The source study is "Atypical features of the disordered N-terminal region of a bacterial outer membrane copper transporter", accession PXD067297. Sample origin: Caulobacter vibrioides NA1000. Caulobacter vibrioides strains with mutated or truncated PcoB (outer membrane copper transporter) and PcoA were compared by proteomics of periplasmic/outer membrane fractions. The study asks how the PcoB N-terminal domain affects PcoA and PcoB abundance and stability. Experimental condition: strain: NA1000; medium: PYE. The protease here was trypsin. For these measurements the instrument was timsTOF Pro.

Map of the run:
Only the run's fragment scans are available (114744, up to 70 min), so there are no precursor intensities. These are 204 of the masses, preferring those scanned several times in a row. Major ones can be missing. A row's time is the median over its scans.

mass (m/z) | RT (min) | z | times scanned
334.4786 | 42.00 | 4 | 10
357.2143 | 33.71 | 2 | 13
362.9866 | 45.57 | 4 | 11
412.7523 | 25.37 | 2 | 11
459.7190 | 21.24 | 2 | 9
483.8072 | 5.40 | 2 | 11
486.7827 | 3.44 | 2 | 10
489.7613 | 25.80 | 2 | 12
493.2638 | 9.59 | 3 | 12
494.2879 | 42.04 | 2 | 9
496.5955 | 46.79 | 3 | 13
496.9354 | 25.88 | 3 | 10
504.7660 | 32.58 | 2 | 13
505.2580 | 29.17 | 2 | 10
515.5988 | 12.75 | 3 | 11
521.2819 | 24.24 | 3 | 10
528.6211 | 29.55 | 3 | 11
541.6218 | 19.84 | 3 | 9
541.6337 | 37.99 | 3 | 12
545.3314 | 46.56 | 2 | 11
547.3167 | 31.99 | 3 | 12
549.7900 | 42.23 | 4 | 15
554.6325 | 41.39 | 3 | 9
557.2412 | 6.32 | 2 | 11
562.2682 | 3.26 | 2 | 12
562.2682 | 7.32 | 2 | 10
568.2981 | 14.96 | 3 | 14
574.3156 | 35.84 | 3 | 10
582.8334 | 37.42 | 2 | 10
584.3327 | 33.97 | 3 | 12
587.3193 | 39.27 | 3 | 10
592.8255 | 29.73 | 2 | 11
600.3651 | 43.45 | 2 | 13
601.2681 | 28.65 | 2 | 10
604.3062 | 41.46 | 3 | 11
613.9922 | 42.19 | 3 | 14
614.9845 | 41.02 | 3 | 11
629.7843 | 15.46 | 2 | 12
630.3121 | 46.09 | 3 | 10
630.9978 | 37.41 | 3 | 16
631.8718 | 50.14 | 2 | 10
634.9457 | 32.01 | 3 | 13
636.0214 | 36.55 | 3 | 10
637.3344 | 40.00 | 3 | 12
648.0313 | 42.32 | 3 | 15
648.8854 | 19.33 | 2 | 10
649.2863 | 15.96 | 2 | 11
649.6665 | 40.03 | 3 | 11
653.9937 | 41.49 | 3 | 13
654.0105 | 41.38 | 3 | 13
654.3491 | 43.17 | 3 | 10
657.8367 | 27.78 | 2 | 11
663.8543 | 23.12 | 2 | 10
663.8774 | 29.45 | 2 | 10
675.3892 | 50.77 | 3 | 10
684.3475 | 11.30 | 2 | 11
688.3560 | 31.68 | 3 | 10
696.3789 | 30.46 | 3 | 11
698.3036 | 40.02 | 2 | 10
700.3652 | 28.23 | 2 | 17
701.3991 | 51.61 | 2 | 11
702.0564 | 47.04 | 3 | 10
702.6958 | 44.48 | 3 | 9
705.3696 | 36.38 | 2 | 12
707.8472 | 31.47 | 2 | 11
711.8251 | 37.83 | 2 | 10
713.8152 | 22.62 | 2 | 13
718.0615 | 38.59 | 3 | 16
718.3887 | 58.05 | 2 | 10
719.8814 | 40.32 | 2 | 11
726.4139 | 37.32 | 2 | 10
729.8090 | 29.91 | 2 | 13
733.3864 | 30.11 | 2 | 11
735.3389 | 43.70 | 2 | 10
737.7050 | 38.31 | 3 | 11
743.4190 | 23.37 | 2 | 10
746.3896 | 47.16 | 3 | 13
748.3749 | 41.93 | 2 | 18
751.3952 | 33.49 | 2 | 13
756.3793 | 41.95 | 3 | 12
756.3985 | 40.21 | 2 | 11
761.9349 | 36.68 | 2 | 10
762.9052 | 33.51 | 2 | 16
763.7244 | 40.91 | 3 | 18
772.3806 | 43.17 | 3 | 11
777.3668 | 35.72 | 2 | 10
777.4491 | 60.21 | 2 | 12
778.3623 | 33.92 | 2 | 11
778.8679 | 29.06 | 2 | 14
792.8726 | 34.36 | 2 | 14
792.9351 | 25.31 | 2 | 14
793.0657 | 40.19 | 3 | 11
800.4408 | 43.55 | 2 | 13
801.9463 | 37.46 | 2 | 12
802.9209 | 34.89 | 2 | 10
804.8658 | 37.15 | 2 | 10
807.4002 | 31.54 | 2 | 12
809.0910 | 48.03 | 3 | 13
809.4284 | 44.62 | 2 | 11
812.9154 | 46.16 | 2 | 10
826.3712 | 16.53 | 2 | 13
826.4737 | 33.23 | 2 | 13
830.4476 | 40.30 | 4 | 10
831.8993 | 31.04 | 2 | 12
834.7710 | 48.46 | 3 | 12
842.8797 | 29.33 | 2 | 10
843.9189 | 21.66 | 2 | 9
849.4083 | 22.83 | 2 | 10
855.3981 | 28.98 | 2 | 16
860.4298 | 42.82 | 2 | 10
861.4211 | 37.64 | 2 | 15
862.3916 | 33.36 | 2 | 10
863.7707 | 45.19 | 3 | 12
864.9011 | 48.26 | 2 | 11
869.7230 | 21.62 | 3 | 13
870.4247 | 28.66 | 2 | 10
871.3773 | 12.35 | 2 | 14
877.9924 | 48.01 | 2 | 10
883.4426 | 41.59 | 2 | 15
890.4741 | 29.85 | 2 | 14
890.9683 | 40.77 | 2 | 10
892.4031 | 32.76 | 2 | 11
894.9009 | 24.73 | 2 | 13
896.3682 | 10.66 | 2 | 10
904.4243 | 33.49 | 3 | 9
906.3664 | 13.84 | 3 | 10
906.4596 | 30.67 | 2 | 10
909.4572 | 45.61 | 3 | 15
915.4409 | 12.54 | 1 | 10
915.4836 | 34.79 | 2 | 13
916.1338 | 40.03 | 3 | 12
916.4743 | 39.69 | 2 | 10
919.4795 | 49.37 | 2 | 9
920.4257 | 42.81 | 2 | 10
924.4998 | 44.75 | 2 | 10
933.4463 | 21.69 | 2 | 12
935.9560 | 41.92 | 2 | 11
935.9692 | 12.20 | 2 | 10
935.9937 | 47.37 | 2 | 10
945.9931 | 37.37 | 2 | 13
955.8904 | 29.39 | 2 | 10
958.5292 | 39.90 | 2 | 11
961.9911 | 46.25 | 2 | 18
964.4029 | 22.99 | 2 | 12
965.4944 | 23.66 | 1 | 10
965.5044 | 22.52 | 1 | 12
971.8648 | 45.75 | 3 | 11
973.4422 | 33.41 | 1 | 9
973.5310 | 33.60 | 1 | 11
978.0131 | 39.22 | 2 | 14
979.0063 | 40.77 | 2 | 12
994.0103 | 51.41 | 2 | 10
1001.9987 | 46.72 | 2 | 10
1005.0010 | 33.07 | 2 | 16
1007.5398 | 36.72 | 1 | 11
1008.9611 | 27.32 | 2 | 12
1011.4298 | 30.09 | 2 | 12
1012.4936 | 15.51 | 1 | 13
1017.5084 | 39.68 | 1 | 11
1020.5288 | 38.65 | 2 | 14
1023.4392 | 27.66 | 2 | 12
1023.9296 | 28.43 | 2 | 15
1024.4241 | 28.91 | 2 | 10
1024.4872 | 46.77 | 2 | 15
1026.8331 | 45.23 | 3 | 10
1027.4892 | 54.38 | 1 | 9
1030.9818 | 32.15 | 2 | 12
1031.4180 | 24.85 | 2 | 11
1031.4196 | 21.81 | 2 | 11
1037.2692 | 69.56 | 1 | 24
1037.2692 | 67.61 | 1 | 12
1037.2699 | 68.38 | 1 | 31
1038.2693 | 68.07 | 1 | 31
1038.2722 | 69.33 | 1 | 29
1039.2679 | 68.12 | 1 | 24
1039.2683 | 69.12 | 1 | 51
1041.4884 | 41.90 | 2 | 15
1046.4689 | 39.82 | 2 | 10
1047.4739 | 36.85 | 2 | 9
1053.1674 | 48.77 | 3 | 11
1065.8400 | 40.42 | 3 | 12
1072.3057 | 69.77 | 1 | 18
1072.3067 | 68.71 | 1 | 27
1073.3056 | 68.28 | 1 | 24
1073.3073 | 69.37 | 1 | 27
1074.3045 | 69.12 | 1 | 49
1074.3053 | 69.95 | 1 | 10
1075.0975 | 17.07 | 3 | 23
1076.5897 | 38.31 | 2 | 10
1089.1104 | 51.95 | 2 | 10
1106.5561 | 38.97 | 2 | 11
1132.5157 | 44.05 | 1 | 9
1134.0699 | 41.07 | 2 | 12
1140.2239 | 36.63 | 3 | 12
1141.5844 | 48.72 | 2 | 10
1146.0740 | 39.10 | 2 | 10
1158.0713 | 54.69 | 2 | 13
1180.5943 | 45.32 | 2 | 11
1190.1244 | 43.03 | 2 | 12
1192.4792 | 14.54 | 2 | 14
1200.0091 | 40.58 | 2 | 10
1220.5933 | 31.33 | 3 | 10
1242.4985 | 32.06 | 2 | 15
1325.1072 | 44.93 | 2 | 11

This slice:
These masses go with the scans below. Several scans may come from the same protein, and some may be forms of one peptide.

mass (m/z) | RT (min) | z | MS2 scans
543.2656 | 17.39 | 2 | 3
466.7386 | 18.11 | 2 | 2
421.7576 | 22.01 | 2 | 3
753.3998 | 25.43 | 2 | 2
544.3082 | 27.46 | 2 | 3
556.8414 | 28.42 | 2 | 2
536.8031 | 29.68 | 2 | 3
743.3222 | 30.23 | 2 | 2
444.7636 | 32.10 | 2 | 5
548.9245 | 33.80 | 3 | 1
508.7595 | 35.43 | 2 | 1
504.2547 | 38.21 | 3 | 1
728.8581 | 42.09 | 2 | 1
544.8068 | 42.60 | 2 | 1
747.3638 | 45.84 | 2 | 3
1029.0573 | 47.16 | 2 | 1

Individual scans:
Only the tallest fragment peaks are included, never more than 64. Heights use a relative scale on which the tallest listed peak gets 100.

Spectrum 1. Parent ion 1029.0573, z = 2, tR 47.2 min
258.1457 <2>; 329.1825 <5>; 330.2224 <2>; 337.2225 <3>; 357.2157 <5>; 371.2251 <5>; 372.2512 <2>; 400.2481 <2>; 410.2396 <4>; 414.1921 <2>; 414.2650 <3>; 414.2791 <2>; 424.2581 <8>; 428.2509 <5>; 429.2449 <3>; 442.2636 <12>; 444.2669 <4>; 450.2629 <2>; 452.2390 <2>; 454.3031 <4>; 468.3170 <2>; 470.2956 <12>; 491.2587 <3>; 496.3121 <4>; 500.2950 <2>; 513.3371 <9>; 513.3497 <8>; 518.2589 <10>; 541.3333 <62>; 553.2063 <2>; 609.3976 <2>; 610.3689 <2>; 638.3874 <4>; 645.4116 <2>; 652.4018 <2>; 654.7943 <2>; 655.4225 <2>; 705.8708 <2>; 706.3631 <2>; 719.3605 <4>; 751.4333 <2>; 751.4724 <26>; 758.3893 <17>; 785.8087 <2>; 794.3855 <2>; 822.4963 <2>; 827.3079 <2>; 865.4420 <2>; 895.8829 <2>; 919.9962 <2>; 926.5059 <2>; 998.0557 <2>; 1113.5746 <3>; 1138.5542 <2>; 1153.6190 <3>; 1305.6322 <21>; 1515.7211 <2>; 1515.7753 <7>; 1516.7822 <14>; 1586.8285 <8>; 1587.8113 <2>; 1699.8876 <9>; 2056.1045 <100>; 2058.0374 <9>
First choice: none found
Seems to contain ions of: VSGLLAPIPAASNFTVDGQAK, charge 2, m/z 1028.56; its peaks: 357.2157 [b4] | 470.2956 [b5] | 518.2589 [y5] | 541.3333 [b6] | 638.3874 [b7] | 751.4724 [b8] | 865.4420 [y8] | 1515.7753 [y15]

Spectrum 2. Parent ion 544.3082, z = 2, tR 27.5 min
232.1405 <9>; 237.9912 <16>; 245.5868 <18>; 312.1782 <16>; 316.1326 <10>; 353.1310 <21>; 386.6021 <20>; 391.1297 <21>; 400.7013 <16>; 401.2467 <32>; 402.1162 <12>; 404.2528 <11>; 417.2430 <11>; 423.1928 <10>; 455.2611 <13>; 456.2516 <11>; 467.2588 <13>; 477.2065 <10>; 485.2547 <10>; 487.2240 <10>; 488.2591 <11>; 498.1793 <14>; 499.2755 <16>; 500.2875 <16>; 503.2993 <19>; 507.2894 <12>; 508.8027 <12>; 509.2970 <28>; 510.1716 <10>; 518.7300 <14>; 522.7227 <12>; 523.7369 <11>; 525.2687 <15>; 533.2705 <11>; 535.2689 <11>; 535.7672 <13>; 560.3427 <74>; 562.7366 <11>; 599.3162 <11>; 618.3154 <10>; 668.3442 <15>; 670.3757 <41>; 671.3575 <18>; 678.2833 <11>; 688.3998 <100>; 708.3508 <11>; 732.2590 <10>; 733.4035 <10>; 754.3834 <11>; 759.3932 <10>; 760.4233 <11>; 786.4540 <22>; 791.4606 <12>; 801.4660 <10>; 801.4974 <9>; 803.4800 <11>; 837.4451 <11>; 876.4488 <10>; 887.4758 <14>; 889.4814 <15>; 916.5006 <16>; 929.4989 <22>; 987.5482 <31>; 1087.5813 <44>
First choice: no peptide assigned

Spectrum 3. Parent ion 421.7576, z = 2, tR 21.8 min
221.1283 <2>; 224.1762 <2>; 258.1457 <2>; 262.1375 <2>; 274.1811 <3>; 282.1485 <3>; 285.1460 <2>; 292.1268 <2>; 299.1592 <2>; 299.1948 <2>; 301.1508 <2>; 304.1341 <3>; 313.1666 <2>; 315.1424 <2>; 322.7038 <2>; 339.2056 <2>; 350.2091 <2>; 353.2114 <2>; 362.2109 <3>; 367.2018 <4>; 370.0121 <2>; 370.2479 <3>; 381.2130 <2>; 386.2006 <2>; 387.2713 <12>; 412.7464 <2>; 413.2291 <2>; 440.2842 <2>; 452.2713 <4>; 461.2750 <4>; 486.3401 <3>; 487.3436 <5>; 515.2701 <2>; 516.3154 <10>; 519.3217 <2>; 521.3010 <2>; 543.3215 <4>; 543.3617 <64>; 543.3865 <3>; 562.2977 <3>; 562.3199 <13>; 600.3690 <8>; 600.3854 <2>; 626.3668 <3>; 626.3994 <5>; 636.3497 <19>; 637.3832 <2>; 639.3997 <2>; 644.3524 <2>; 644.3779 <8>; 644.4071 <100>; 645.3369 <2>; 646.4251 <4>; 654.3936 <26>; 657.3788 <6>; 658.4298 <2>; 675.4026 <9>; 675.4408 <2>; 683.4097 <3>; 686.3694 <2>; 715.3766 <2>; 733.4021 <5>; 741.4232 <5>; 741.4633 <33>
First choice: TPTGVLVR (confidence 99%)
Matched peaks: 258.1457 [int. TGV] | 282.1485 [b3-H2O] | 370.2479 [y3-NH3] | 387.2713 [y3] | 486.3401 [y4] | 543.3617 [y5] | 626.3994 [y6-H2O] | 644.4071 [y6] | 741.4633 [y7]

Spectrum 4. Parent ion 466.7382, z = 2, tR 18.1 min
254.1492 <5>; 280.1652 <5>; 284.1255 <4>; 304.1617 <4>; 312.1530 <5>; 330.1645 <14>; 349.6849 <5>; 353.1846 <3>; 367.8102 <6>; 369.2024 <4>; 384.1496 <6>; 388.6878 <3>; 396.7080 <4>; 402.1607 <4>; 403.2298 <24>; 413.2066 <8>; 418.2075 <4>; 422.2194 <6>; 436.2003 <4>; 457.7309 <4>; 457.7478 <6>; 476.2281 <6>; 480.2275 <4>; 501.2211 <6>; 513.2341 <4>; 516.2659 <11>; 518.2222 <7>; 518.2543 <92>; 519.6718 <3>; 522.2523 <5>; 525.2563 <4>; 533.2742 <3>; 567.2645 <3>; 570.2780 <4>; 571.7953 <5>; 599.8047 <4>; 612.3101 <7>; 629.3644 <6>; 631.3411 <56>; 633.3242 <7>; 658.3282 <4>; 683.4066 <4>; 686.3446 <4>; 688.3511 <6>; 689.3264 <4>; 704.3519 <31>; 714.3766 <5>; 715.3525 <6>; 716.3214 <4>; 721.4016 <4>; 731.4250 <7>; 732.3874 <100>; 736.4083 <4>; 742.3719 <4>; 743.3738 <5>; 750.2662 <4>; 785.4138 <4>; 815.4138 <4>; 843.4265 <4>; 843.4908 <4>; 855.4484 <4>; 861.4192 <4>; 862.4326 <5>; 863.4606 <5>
First choice: AETLDVER (confidence 99%)
Matched peaks: 284.1255 [b3-H2O] | 304.1617 [y2] | 312.1530 [int. TLD-H2O] | 330.1645 [int. TLD] | 403.2298 [y3] | 457.7309 [p-H2O++] | 518.2543 [y4] | 631.3411 [y5] | 714.3766 [y6-H2O] | 732.3874 [y6] | 843.4265 [y7-H2O]

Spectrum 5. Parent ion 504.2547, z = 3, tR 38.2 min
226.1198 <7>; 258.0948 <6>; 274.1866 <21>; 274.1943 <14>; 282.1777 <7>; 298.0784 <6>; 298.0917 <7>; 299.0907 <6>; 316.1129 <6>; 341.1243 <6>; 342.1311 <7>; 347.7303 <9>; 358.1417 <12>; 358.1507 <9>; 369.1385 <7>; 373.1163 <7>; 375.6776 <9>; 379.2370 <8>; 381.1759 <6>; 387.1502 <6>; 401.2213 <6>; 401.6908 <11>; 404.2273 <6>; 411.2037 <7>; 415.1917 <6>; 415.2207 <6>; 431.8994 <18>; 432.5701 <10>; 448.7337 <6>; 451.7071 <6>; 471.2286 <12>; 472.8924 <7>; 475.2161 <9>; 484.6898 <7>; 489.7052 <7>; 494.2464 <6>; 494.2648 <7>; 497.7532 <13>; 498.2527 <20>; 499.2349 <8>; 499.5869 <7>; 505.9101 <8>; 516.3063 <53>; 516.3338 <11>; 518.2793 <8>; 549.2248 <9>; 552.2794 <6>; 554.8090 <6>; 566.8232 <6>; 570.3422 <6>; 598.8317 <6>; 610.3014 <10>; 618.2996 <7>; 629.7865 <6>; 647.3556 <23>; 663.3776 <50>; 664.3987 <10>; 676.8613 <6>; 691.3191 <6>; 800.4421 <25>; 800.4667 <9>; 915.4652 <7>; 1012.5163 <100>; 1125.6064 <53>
First choice: C(cam)GPALPDHFLEVR (confidence 99%)
Matched peaks: 226.1198 [int. GPA] | 274.1866 [y2] | 431.8994 [y11+++] | 497.7532 [y8-H2O++] | 498.2527 [p-H2O+++] | 499.2349 [b5] | 516.3063 [y4] | 598.8317 [y10++] | 610.3014 [int. PDHFL] | 647.3556 [y11++] | 663.3776 [y5] | 800.4421 [y6] | 915.4652 [y7] | 1012.5163 [y8] | 1125.6064 [y9]

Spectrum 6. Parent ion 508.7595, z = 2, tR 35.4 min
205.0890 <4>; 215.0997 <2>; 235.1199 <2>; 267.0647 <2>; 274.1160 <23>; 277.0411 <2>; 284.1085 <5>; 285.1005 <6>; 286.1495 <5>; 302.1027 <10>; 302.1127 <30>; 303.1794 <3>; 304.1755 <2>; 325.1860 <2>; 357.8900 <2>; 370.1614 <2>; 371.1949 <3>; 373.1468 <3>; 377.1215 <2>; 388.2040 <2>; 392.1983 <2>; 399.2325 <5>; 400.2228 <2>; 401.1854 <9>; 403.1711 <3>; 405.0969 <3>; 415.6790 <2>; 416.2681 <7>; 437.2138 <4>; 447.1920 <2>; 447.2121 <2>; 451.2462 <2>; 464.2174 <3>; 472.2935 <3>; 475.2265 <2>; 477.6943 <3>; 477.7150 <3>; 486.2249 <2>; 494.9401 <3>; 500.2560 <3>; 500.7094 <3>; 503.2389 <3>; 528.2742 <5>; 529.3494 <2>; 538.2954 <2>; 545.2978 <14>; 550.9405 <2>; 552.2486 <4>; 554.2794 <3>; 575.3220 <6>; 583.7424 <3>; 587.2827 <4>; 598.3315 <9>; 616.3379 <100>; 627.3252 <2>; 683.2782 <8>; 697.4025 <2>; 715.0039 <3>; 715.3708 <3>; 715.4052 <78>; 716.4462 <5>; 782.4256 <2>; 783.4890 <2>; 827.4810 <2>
First choice: DWVAEIGAR (confidence 99%)
Matched peaks: 274.1160 [a2] | 284.1085 [b2-H2O] | 286.1495 [y3-NH3] | 302.1127 [b2] | 303.1794 [y3] | 399.2325 [y4-NH3] | 401.1854 [b3] | 416.2681 [y4] | 451.2462 [y8++] | 500.2560 [p-NH3++] | 528.2742 [y5-NH3] | 545.2978 [y5] | 598.3315 [y6-H2O] | 616.3379 [y6] | 697.4025 [y7-H2O] | 715.4052 [y7]

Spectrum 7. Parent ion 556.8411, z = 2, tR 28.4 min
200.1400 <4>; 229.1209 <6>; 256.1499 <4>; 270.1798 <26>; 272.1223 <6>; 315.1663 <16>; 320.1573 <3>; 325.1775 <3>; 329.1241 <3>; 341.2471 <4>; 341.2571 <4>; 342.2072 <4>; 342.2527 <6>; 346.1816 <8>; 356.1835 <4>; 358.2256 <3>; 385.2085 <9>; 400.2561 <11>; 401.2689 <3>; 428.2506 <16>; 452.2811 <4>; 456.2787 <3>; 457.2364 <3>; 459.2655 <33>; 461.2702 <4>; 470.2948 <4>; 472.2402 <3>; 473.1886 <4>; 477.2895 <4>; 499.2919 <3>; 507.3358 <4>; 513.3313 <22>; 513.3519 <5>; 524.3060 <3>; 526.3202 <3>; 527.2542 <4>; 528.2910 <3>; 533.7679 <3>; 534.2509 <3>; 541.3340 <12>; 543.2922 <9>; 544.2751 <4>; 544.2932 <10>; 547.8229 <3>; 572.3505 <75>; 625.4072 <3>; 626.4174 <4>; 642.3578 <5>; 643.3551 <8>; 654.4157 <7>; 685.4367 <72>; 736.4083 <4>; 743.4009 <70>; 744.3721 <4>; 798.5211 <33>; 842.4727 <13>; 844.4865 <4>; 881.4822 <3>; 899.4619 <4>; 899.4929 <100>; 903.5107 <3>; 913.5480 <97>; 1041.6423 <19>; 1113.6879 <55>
First choice: AKDLIILNGR (confidence 99%)
Matched peaks: 200.1400 [b2] | 315.1663 [b3] | 346.1816 [y3] | 400.2561 [a4] | 428.2506 [b4] | 459.2655 [y4] | 461.2702 [b9-NH3++] | 524.3060 [b5-NH3] | 541.3340 [b5] | 572.3505 [y5] | 654.4157 [b6] | 685.4367 [y6] | 798.5211 [y7] | 913.5480 [y8] | 1041.6423 [y9]
Probable second peptide in the scan: VIGVTVAEAPR, charge 2, m/z 556.33; its peaks: 270.1798 [b3] | 470.2948 [b5] | 543.2922 [y5] | 642.3578 [y6] | 743.4009 [y7] | 842.4727 [y8] | 899.4929 [y9]

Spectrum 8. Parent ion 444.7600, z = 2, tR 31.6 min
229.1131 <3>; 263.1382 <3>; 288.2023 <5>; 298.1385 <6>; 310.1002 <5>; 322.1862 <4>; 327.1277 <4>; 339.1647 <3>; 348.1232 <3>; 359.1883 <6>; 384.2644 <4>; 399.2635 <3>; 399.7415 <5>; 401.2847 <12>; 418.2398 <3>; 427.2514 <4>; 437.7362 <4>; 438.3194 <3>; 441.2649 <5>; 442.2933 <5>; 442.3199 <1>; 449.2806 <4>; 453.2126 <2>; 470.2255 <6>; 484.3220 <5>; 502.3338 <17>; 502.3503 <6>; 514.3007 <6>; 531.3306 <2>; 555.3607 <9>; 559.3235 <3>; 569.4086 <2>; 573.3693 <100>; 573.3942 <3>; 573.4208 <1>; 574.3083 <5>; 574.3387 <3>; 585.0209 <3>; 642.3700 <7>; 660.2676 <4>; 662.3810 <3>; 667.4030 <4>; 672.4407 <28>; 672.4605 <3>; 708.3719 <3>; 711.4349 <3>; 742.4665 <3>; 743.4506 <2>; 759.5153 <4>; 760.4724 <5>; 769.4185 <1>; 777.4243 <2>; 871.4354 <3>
First choice: ESVATLLR (confidence 99%)
Matched peaks: 288.2023 [y2] | 298.1385 [b3-H2O] | 384.2644 [y3-NH3] | 401.2847 [y3] | 470.2255 [b5-H2O] | 484.3220 [y4-H2O] | 502.3338 [y4] | 555.3607 [y5-H2O] | 573.3693 [y5] | 672.4407 [y6]

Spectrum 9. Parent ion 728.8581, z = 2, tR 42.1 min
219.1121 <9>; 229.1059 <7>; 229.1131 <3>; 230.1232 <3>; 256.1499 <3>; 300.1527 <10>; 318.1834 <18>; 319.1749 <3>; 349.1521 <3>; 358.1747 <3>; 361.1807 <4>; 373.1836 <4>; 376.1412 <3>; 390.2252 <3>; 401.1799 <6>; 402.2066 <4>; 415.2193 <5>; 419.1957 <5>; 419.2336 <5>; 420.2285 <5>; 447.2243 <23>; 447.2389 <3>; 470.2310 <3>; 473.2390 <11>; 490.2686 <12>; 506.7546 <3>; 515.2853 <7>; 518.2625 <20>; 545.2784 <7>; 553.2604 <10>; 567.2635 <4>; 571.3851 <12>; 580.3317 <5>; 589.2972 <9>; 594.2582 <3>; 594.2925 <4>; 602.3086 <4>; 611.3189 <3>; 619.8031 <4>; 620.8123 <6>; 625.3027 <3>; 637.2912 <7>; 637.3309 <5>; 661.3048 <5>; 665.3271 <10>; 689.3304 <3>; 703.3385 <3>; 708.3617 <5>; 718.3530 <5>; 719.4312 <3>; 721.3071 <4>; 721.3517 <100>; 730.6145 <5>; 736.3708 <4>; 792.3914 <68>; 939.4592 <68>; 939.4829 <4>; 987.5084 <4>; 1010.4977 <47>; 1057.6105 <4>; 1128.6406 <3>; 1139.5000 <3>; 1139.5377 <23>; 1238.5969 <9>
First choice: AFVEAFAPAGFSDK (confidence 99%)
Matched peaks: 219.1121 [b2] | 318.1834 [b3] | 361.1807 [y7++] | 419.1957 [int. EAFA] | 447.2243 [b4] | 470.2310 [y9++] | 490.2686 [a5] | 518.2625 [b5] | 553.2604 [y5] | 619.8031 [y12++] | 637.3309 [a6] | 665.3271 [b6] | 703.3385 [y7-H2O] | 718.3530 [b7-H2O] | 721.3517 [y7] | 736.3708 [b7] | 792.3914 [y8] | 939.4592 [y9] | 1010.4977 [y10] | 1139.5377 [y11] | 1238.5969 [y12]

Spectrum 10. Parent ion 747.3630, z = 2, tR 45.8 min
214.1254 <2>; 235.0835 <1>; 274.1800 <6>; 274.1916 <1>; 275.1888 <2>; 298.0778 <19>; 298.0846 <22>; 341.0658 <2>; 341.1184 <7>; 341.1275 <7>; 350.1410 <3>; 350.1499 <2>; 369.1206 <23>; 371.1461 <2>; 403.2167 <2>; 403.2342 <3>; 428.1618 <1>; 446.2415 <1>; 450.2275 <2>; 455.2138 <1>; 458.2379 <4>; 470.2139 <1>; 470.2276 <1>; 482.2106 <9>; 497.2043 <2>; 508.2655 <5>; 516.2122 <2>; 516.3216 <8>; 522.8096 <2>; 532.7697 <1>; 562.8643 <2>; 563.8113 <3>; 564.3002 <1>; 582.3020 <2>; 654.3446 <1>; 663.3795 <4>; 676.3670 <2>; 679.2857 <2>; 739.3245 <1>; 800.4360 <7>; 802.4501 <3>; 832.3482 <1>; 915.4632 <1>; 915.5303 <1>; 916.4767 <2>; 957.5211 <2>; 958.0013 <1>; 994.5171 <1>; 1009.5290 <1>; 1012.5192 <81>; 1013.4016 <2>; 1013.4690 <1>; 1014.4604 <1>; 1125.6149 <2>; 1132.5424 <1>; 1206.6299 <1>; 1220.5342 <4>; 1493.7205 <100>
Against scan 5, the neutral mass is about 17.03 Da lighter. Recurring here: that scan's y2, y5, y6, y7, y8 and y9. Moved by the same mass: that scan's b5 to 482.2106.
First choice: C(pyrocam)GPALPDHFLEVR (confidence 70%)
Matched peaks: 274.1916 [y2] | 298.0846 [b3] | 341.1275 [a4] | 369.1206 [b4] | 403.2342 [y3] | 458.2379 [y7++] | 482.2106 [b5] | 516.3216 [y4] | 663.3795 [y5] | 800.4360 [y6] | 915.4632 [y7] | 994.5171 [y8-H2O] | 1012.5192 [y8] | 1125.6149 [y9] | 1220.5342 [b11] | 1493.7205 [p]

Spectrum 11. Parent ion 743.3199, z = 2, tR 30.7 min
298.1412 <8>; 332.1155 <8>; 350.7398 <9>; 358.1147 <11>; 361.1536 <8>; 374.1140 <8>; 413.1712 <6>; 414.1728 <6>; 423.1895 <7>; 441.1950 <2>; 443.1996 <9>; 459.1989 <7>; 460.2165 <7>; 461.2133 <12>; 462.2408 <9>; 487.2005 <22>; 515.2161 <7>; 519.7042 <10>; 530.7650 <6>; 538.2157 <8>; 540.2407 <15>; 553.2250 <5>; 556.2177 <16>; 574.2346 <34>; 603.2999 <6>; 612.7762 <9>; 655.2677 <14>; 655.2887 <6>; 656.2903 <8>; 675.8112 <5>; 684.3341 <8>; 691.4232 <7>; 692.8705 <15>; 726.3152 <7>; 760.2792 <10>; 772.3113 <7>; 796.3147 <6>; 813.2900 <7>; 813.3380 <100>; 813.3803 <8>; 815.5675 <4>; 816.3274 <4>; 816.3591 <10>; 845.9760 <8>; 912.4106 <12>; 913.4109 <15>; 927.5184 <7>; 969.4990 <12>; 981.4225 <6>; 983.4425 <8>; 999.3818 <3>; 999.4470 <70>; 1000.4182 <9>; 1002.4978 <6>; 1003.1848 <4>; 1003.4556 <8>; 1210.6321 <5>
First choice: (ac)-TDDISVSADYSDR (confidence 99%)
Matched peaks: 374.1140 [b3] | 487.2005 [b4] | 540.2407 [y4] | 556.2177 [b5-H2O] | 574.2346 [b5] | 655.2677 [y5] | 655.2887 [b6-H2O] | 726.3152 [y6] | 796.3147 [y7-NH3] | 813.3380 [y7] | 912.4106 [y8] | 981.4225 [y9-H2O] | 999.4470 [y9]

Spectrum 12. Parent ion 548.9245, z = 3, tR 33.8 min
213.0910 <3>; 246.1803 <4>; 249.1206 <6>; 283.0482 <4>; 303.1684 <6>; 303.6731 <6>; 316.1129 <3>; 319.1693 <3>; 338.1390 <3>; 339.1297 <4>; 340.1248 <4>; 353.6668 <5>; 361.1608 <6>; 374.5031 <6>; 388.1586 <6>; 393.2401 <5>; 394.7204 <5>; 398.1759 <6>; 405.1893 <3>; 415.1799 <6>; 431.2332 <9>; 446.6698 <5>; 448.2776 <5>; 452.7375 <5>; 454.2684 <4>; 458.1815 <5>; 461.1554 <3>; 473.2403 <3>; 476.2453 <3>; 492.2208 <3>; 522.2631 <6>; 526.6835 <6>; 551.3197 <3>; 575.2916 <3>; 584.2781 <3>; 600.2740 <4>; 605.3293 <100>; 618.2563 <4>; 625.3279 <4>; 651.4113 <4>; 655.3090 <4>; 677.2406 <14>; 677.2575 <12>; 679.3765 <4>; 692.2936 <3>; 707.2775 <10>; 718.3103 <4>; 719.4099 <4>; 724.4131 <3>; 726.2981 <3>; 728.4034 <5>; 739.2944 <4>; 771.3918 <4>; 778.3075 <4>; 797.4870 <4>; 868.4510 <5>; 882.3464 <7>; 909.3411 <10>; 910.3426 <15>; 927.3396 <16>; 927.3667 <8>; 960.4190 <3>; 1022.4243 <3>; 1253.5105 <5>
First choice: YSHSYSDSLPDFVK (confidence 90%)
Matched peaks: 246.1803 [y2] | 303.1684 [y5++] | 388.1586 [b3] | 394.7204 [y7-NH3++] | 473.2403 [int. LPDF] | 605.3293 [y5] | 707.2775 [b6-H2O] | 909.3411 [b8-H2O] | 927.3396 [b8] | 1022.4243 [b9-H2O]

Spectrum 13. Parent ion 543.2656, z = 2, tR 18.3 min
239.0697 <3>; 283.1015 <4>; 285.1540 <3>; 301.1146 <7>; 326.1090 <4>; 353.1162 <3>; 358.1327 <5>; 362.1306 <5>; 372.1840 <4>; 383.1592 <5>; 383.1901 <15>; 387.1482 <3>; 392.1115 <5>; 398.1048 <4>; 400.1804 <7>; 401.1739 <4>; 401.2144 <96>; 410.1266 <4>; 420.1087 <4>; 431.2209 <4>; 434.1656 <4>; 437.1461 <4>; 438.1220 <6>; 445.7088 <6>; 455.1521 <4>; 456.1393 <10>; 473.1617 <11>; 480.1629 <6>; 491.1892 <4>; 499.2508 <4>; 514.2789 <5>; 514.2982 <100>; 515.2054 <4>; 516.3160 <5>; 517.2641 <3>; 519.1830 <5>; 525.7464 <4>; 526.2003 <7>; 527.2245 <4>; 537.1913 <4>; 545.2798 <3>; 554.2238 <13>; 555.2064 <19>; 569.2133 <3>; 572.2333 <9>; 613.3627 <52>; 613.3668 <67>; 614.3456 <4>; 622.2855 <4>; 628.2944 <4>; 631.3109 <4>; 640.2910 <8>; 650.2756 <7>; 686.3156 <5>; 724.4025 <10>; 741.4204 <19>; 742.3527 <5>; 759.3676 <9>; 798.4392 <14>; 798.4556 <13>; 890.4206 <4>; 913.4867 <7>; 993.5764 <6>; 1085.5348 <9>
First choice: GDDGQVLPER (confidence 99%)
Matched peaks: 285.1540 [int. GQV] | 301.1146 [int. DGQ] | 400.1804 [int. DGQV] | 401.2144 [y3] | 455.1521 [b5-H2O] | 456.1393 [b5-NH3] | 473.1617 [b5] | 514.2982 [y4] | 554.2238 [b6-H2O] | 555.2064 [b6-NH3] | 572.2333 [b6] | 613.3668 [y5] | 724.4025 [y6-NH3] | 741.4204 [y6] | 798.4392 [y7] | 913.4867 [y8]

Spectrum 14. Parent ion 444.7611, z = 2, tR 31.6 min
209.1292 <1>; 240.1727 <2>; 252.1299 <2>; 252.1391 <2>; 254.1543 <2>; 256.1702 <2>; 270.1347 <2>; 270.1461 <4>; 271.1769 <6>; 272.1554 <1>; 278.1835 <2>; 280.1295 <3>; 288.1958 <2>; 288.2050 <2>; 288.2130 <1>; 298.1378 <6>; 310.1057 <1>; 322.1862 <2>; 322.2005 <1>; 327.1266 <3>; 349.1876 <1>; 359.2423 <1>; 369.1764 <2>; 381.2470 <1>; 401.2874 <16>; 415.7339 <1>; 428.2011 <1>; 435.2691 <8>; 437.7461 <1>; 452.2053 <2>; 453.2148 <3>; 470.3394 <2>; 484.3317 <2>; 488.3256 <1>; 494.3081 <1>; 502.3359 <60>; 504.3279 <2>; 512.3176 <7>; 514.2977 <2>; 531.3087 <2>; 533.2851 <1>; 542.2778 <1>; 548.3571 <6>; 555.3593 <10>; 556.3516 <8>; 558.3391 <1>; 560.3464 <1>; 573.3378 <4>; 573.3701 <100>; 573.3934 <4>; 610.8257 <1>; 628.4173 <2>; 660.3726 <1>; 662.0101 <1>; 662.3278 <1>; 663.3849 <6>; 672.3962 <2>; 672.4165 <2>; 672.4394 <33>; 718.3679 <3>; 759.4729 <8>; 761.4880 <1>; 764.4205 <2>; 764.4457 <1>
The same precursor as scan 8 and at about the same time. The peaks in common include that scan's y2, y3, y4, y5 and y6.
First choice: ESVATLLR (confidence 99%)
Matched peaks: 271.1769 [y2-NH3] | 278.1835 [y5-H2O++] | 288.2050 [y2] | 298.1378 [b3-H2O] | 369.1764 [b4-H2O] | 401.2874 [y3] | 502.3359 [y4] | 555.3593 [y5-H2O] | 556.3516 [y5-NH3] | 573.3701 [y5] | 672.4394 [y6] | 759.4729 [y7]

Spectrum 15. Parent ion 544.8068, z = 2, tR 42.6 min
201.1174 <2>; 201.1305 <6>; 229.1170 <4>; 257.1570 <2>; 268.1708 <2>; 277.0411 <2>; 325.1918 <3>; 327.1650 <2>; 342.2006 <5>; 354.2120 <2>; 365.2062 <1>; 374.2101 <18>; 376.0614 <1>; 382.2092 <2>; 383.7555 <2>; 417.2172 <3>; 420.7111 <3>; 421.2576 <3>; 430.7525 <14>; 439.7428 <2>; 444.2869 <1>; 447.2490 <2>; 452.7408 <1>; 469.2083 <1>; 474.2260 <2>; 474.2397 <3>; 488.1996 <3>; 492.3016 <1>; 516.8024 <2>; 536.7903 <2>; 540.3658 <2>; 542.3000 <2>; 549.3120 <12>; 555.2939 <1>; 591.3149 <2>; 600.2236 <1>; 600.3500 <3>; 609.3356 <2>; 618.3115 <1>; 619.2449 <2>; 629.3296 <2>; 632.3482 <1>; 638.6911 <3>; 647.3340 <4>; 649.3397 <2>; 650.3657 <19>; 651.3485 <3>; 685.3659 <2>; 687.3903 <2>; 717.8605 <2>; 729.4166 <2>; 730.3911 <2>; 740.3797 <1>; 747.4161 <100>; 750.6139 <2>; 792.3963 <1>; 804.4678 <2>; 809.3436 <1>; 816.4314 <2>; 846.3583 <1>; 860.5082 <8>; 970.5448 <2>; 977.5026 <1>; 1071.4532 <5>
First choice: DLLPTGAFVR (confidence 99%)
Matched peaks: 229.1170 [b2] | 257.1570 [y2-NH3] | 327.1650 [int. PTGA] | 342.2006 [b3] | 365.2062 [y7-H2O++] | 374.2101 [y7++] | 421.2576 [y3] | 430.7525 [y8++] | 492.3016 [y4] | 549.3120 [y5] | 632.3482 [y6-H2O] | 650.3657 [y6] | 729.4166 [y7-H2O] | 730.3911 [y7-NH3] | 747.4161 [y7] | 860.5082 [y8]

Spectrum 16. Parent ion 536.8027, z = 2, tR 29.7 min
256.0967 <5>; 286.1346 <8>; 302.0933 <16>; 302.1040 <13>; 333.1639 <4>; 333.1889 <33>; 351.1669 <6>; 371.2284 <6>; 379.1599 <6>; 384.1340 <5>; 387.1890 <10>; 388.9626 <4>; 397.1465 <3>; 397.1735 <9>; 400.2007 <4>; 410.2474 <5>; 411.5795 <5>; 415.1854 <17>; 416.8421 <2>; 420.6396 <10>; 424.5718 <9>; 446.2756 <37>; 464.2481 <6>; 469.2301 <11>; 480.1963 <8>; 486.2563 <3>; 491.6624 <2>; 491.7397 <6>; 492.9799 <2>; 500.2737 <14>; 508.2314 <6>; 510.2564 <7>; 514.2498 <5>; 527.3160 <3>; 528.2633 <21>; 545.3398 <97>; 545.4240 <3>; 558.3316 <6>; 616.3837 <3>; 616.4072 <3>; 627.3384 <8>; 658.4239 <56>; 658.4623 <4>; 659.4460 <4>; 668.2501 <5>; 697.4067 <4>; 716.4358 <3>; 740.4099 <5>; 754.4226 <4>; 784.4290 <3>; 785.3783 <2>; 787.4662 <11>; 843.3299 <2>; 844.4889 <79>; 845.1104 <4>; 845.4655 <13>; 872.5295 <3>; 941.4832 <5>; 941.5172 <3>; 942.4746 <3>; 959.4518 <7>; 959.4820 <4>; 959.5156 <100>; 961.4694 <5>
First choice: IDGEIVITGR (confidence 99%)
Matched peaks: 286.1346 [b3] | 333.1889 [y3] | 371.2284 [int. VITG] | 387.1890 [a4] | 397.1735 [b4-H2O] | 415.1854 [b4] | 446.2756 [y4] | 500.2737 [a5] | 510.2564 [b5-H2O] | 528.2633 [b5] | 545.3398 [y5] | 627.3384 [b6] | 658.4239 [y6] | 740.4099 [b7] | 787.4662 [y7] | 844.4889 [y8] | 941.5172 [y9-H2O] | 942.4746 [y9-NH3] | 959.5156 [y9]

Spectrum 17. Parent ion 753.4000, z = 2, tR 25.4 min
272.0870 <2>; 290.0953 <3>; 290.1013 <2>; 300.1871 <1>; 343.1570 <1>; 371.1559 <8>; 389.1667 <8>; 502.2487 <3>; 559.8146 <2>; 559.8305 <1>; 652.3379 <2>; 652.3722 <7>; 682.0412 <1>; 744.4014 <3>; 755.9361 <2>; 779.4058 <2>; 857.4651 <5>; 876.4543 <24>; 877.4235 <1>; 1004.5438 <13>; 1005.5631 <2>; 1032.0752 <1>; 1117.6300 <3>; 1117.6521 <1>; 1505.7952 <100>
First choice: SDSVIKPQYAIER (confidence 99%)
Matched peaks: 272.0870 [b3-H2O] | 290.0953 [b3] | 371.1559 [b4-H2O] | 389.1667 [b4] | 502.2487 [b5] | 652.3722 [y11++] | 744.4014 [p-H2O++] | 779.4058 [y6] | 876.4543 [y7] | 1004.5438 [y8] | 1117.6300 [y9] | 1505.7952 [p]

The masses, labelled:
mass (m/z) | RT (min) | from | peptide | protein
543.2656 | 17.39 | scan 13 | GDDGQVLPER | CCNA_01223
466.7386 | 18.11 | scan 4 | AETLDVER | CCNA_01223
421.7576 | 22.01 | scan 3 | TPTGVLVR | CCNA_01223
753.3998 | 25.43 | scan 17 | SDSVIKPQYAIER | Acetolactate synthase (A0A0H3CA17)
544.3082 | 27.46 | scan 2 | unassigned | -
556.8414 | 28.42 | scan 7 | AKDLIILNGR | CCNA_01223
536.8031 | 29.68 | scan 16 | IDGEIVITGR | CCNA_01223
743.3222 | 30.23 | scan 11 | (ac)-TDDISVSADYSDR | DUF4112 domain-containing protein (A0A0H3CAI2)
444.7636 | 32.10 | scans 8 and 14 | ESVATLLR | CCNA_01223
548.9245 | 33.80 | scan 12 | YSHSYSDSLPDFVK | Acetolactate synthase (A0A0H3CA17)
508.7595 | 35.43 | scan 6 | DWVAEIGAR | CCNA_01223
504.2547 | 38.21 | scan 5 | C(cam)GPALPDHFLEVR | CCNA_01223
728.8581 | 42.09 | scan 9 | AFVEAFAPAGFSDK | CCNA_01223
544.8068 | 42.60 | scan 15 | DLLPTGAFVR | CCNA_01223
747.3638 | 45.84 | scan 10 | C(pyrocam)GPALPDHFLEVR (uncertain) | CCNA_01223, if the peptide is right
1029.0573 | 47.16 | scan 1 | unassigned | -

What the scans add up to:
- Scans 3, 4, 5, 6, 7, 8, 9, 13, 14, 15 and 16: 10 peptides of Putative acyl-CoA synthetase CCNA_01223 (CCNA_01223, A0A0H3C605). These scans cover residues 141-149, 189-196, 247-256, 317-330, 356-363, 386-408, 450-469 and 524-531 of its 572 residues. Scan 10 may belong here too.
- Scans 12 and 17: 2 peptides of Acetolactate synthase (CCNA_02185, A0A0H3CA17). These scans cover residues 385-397 and 511-524 of its 601 residues.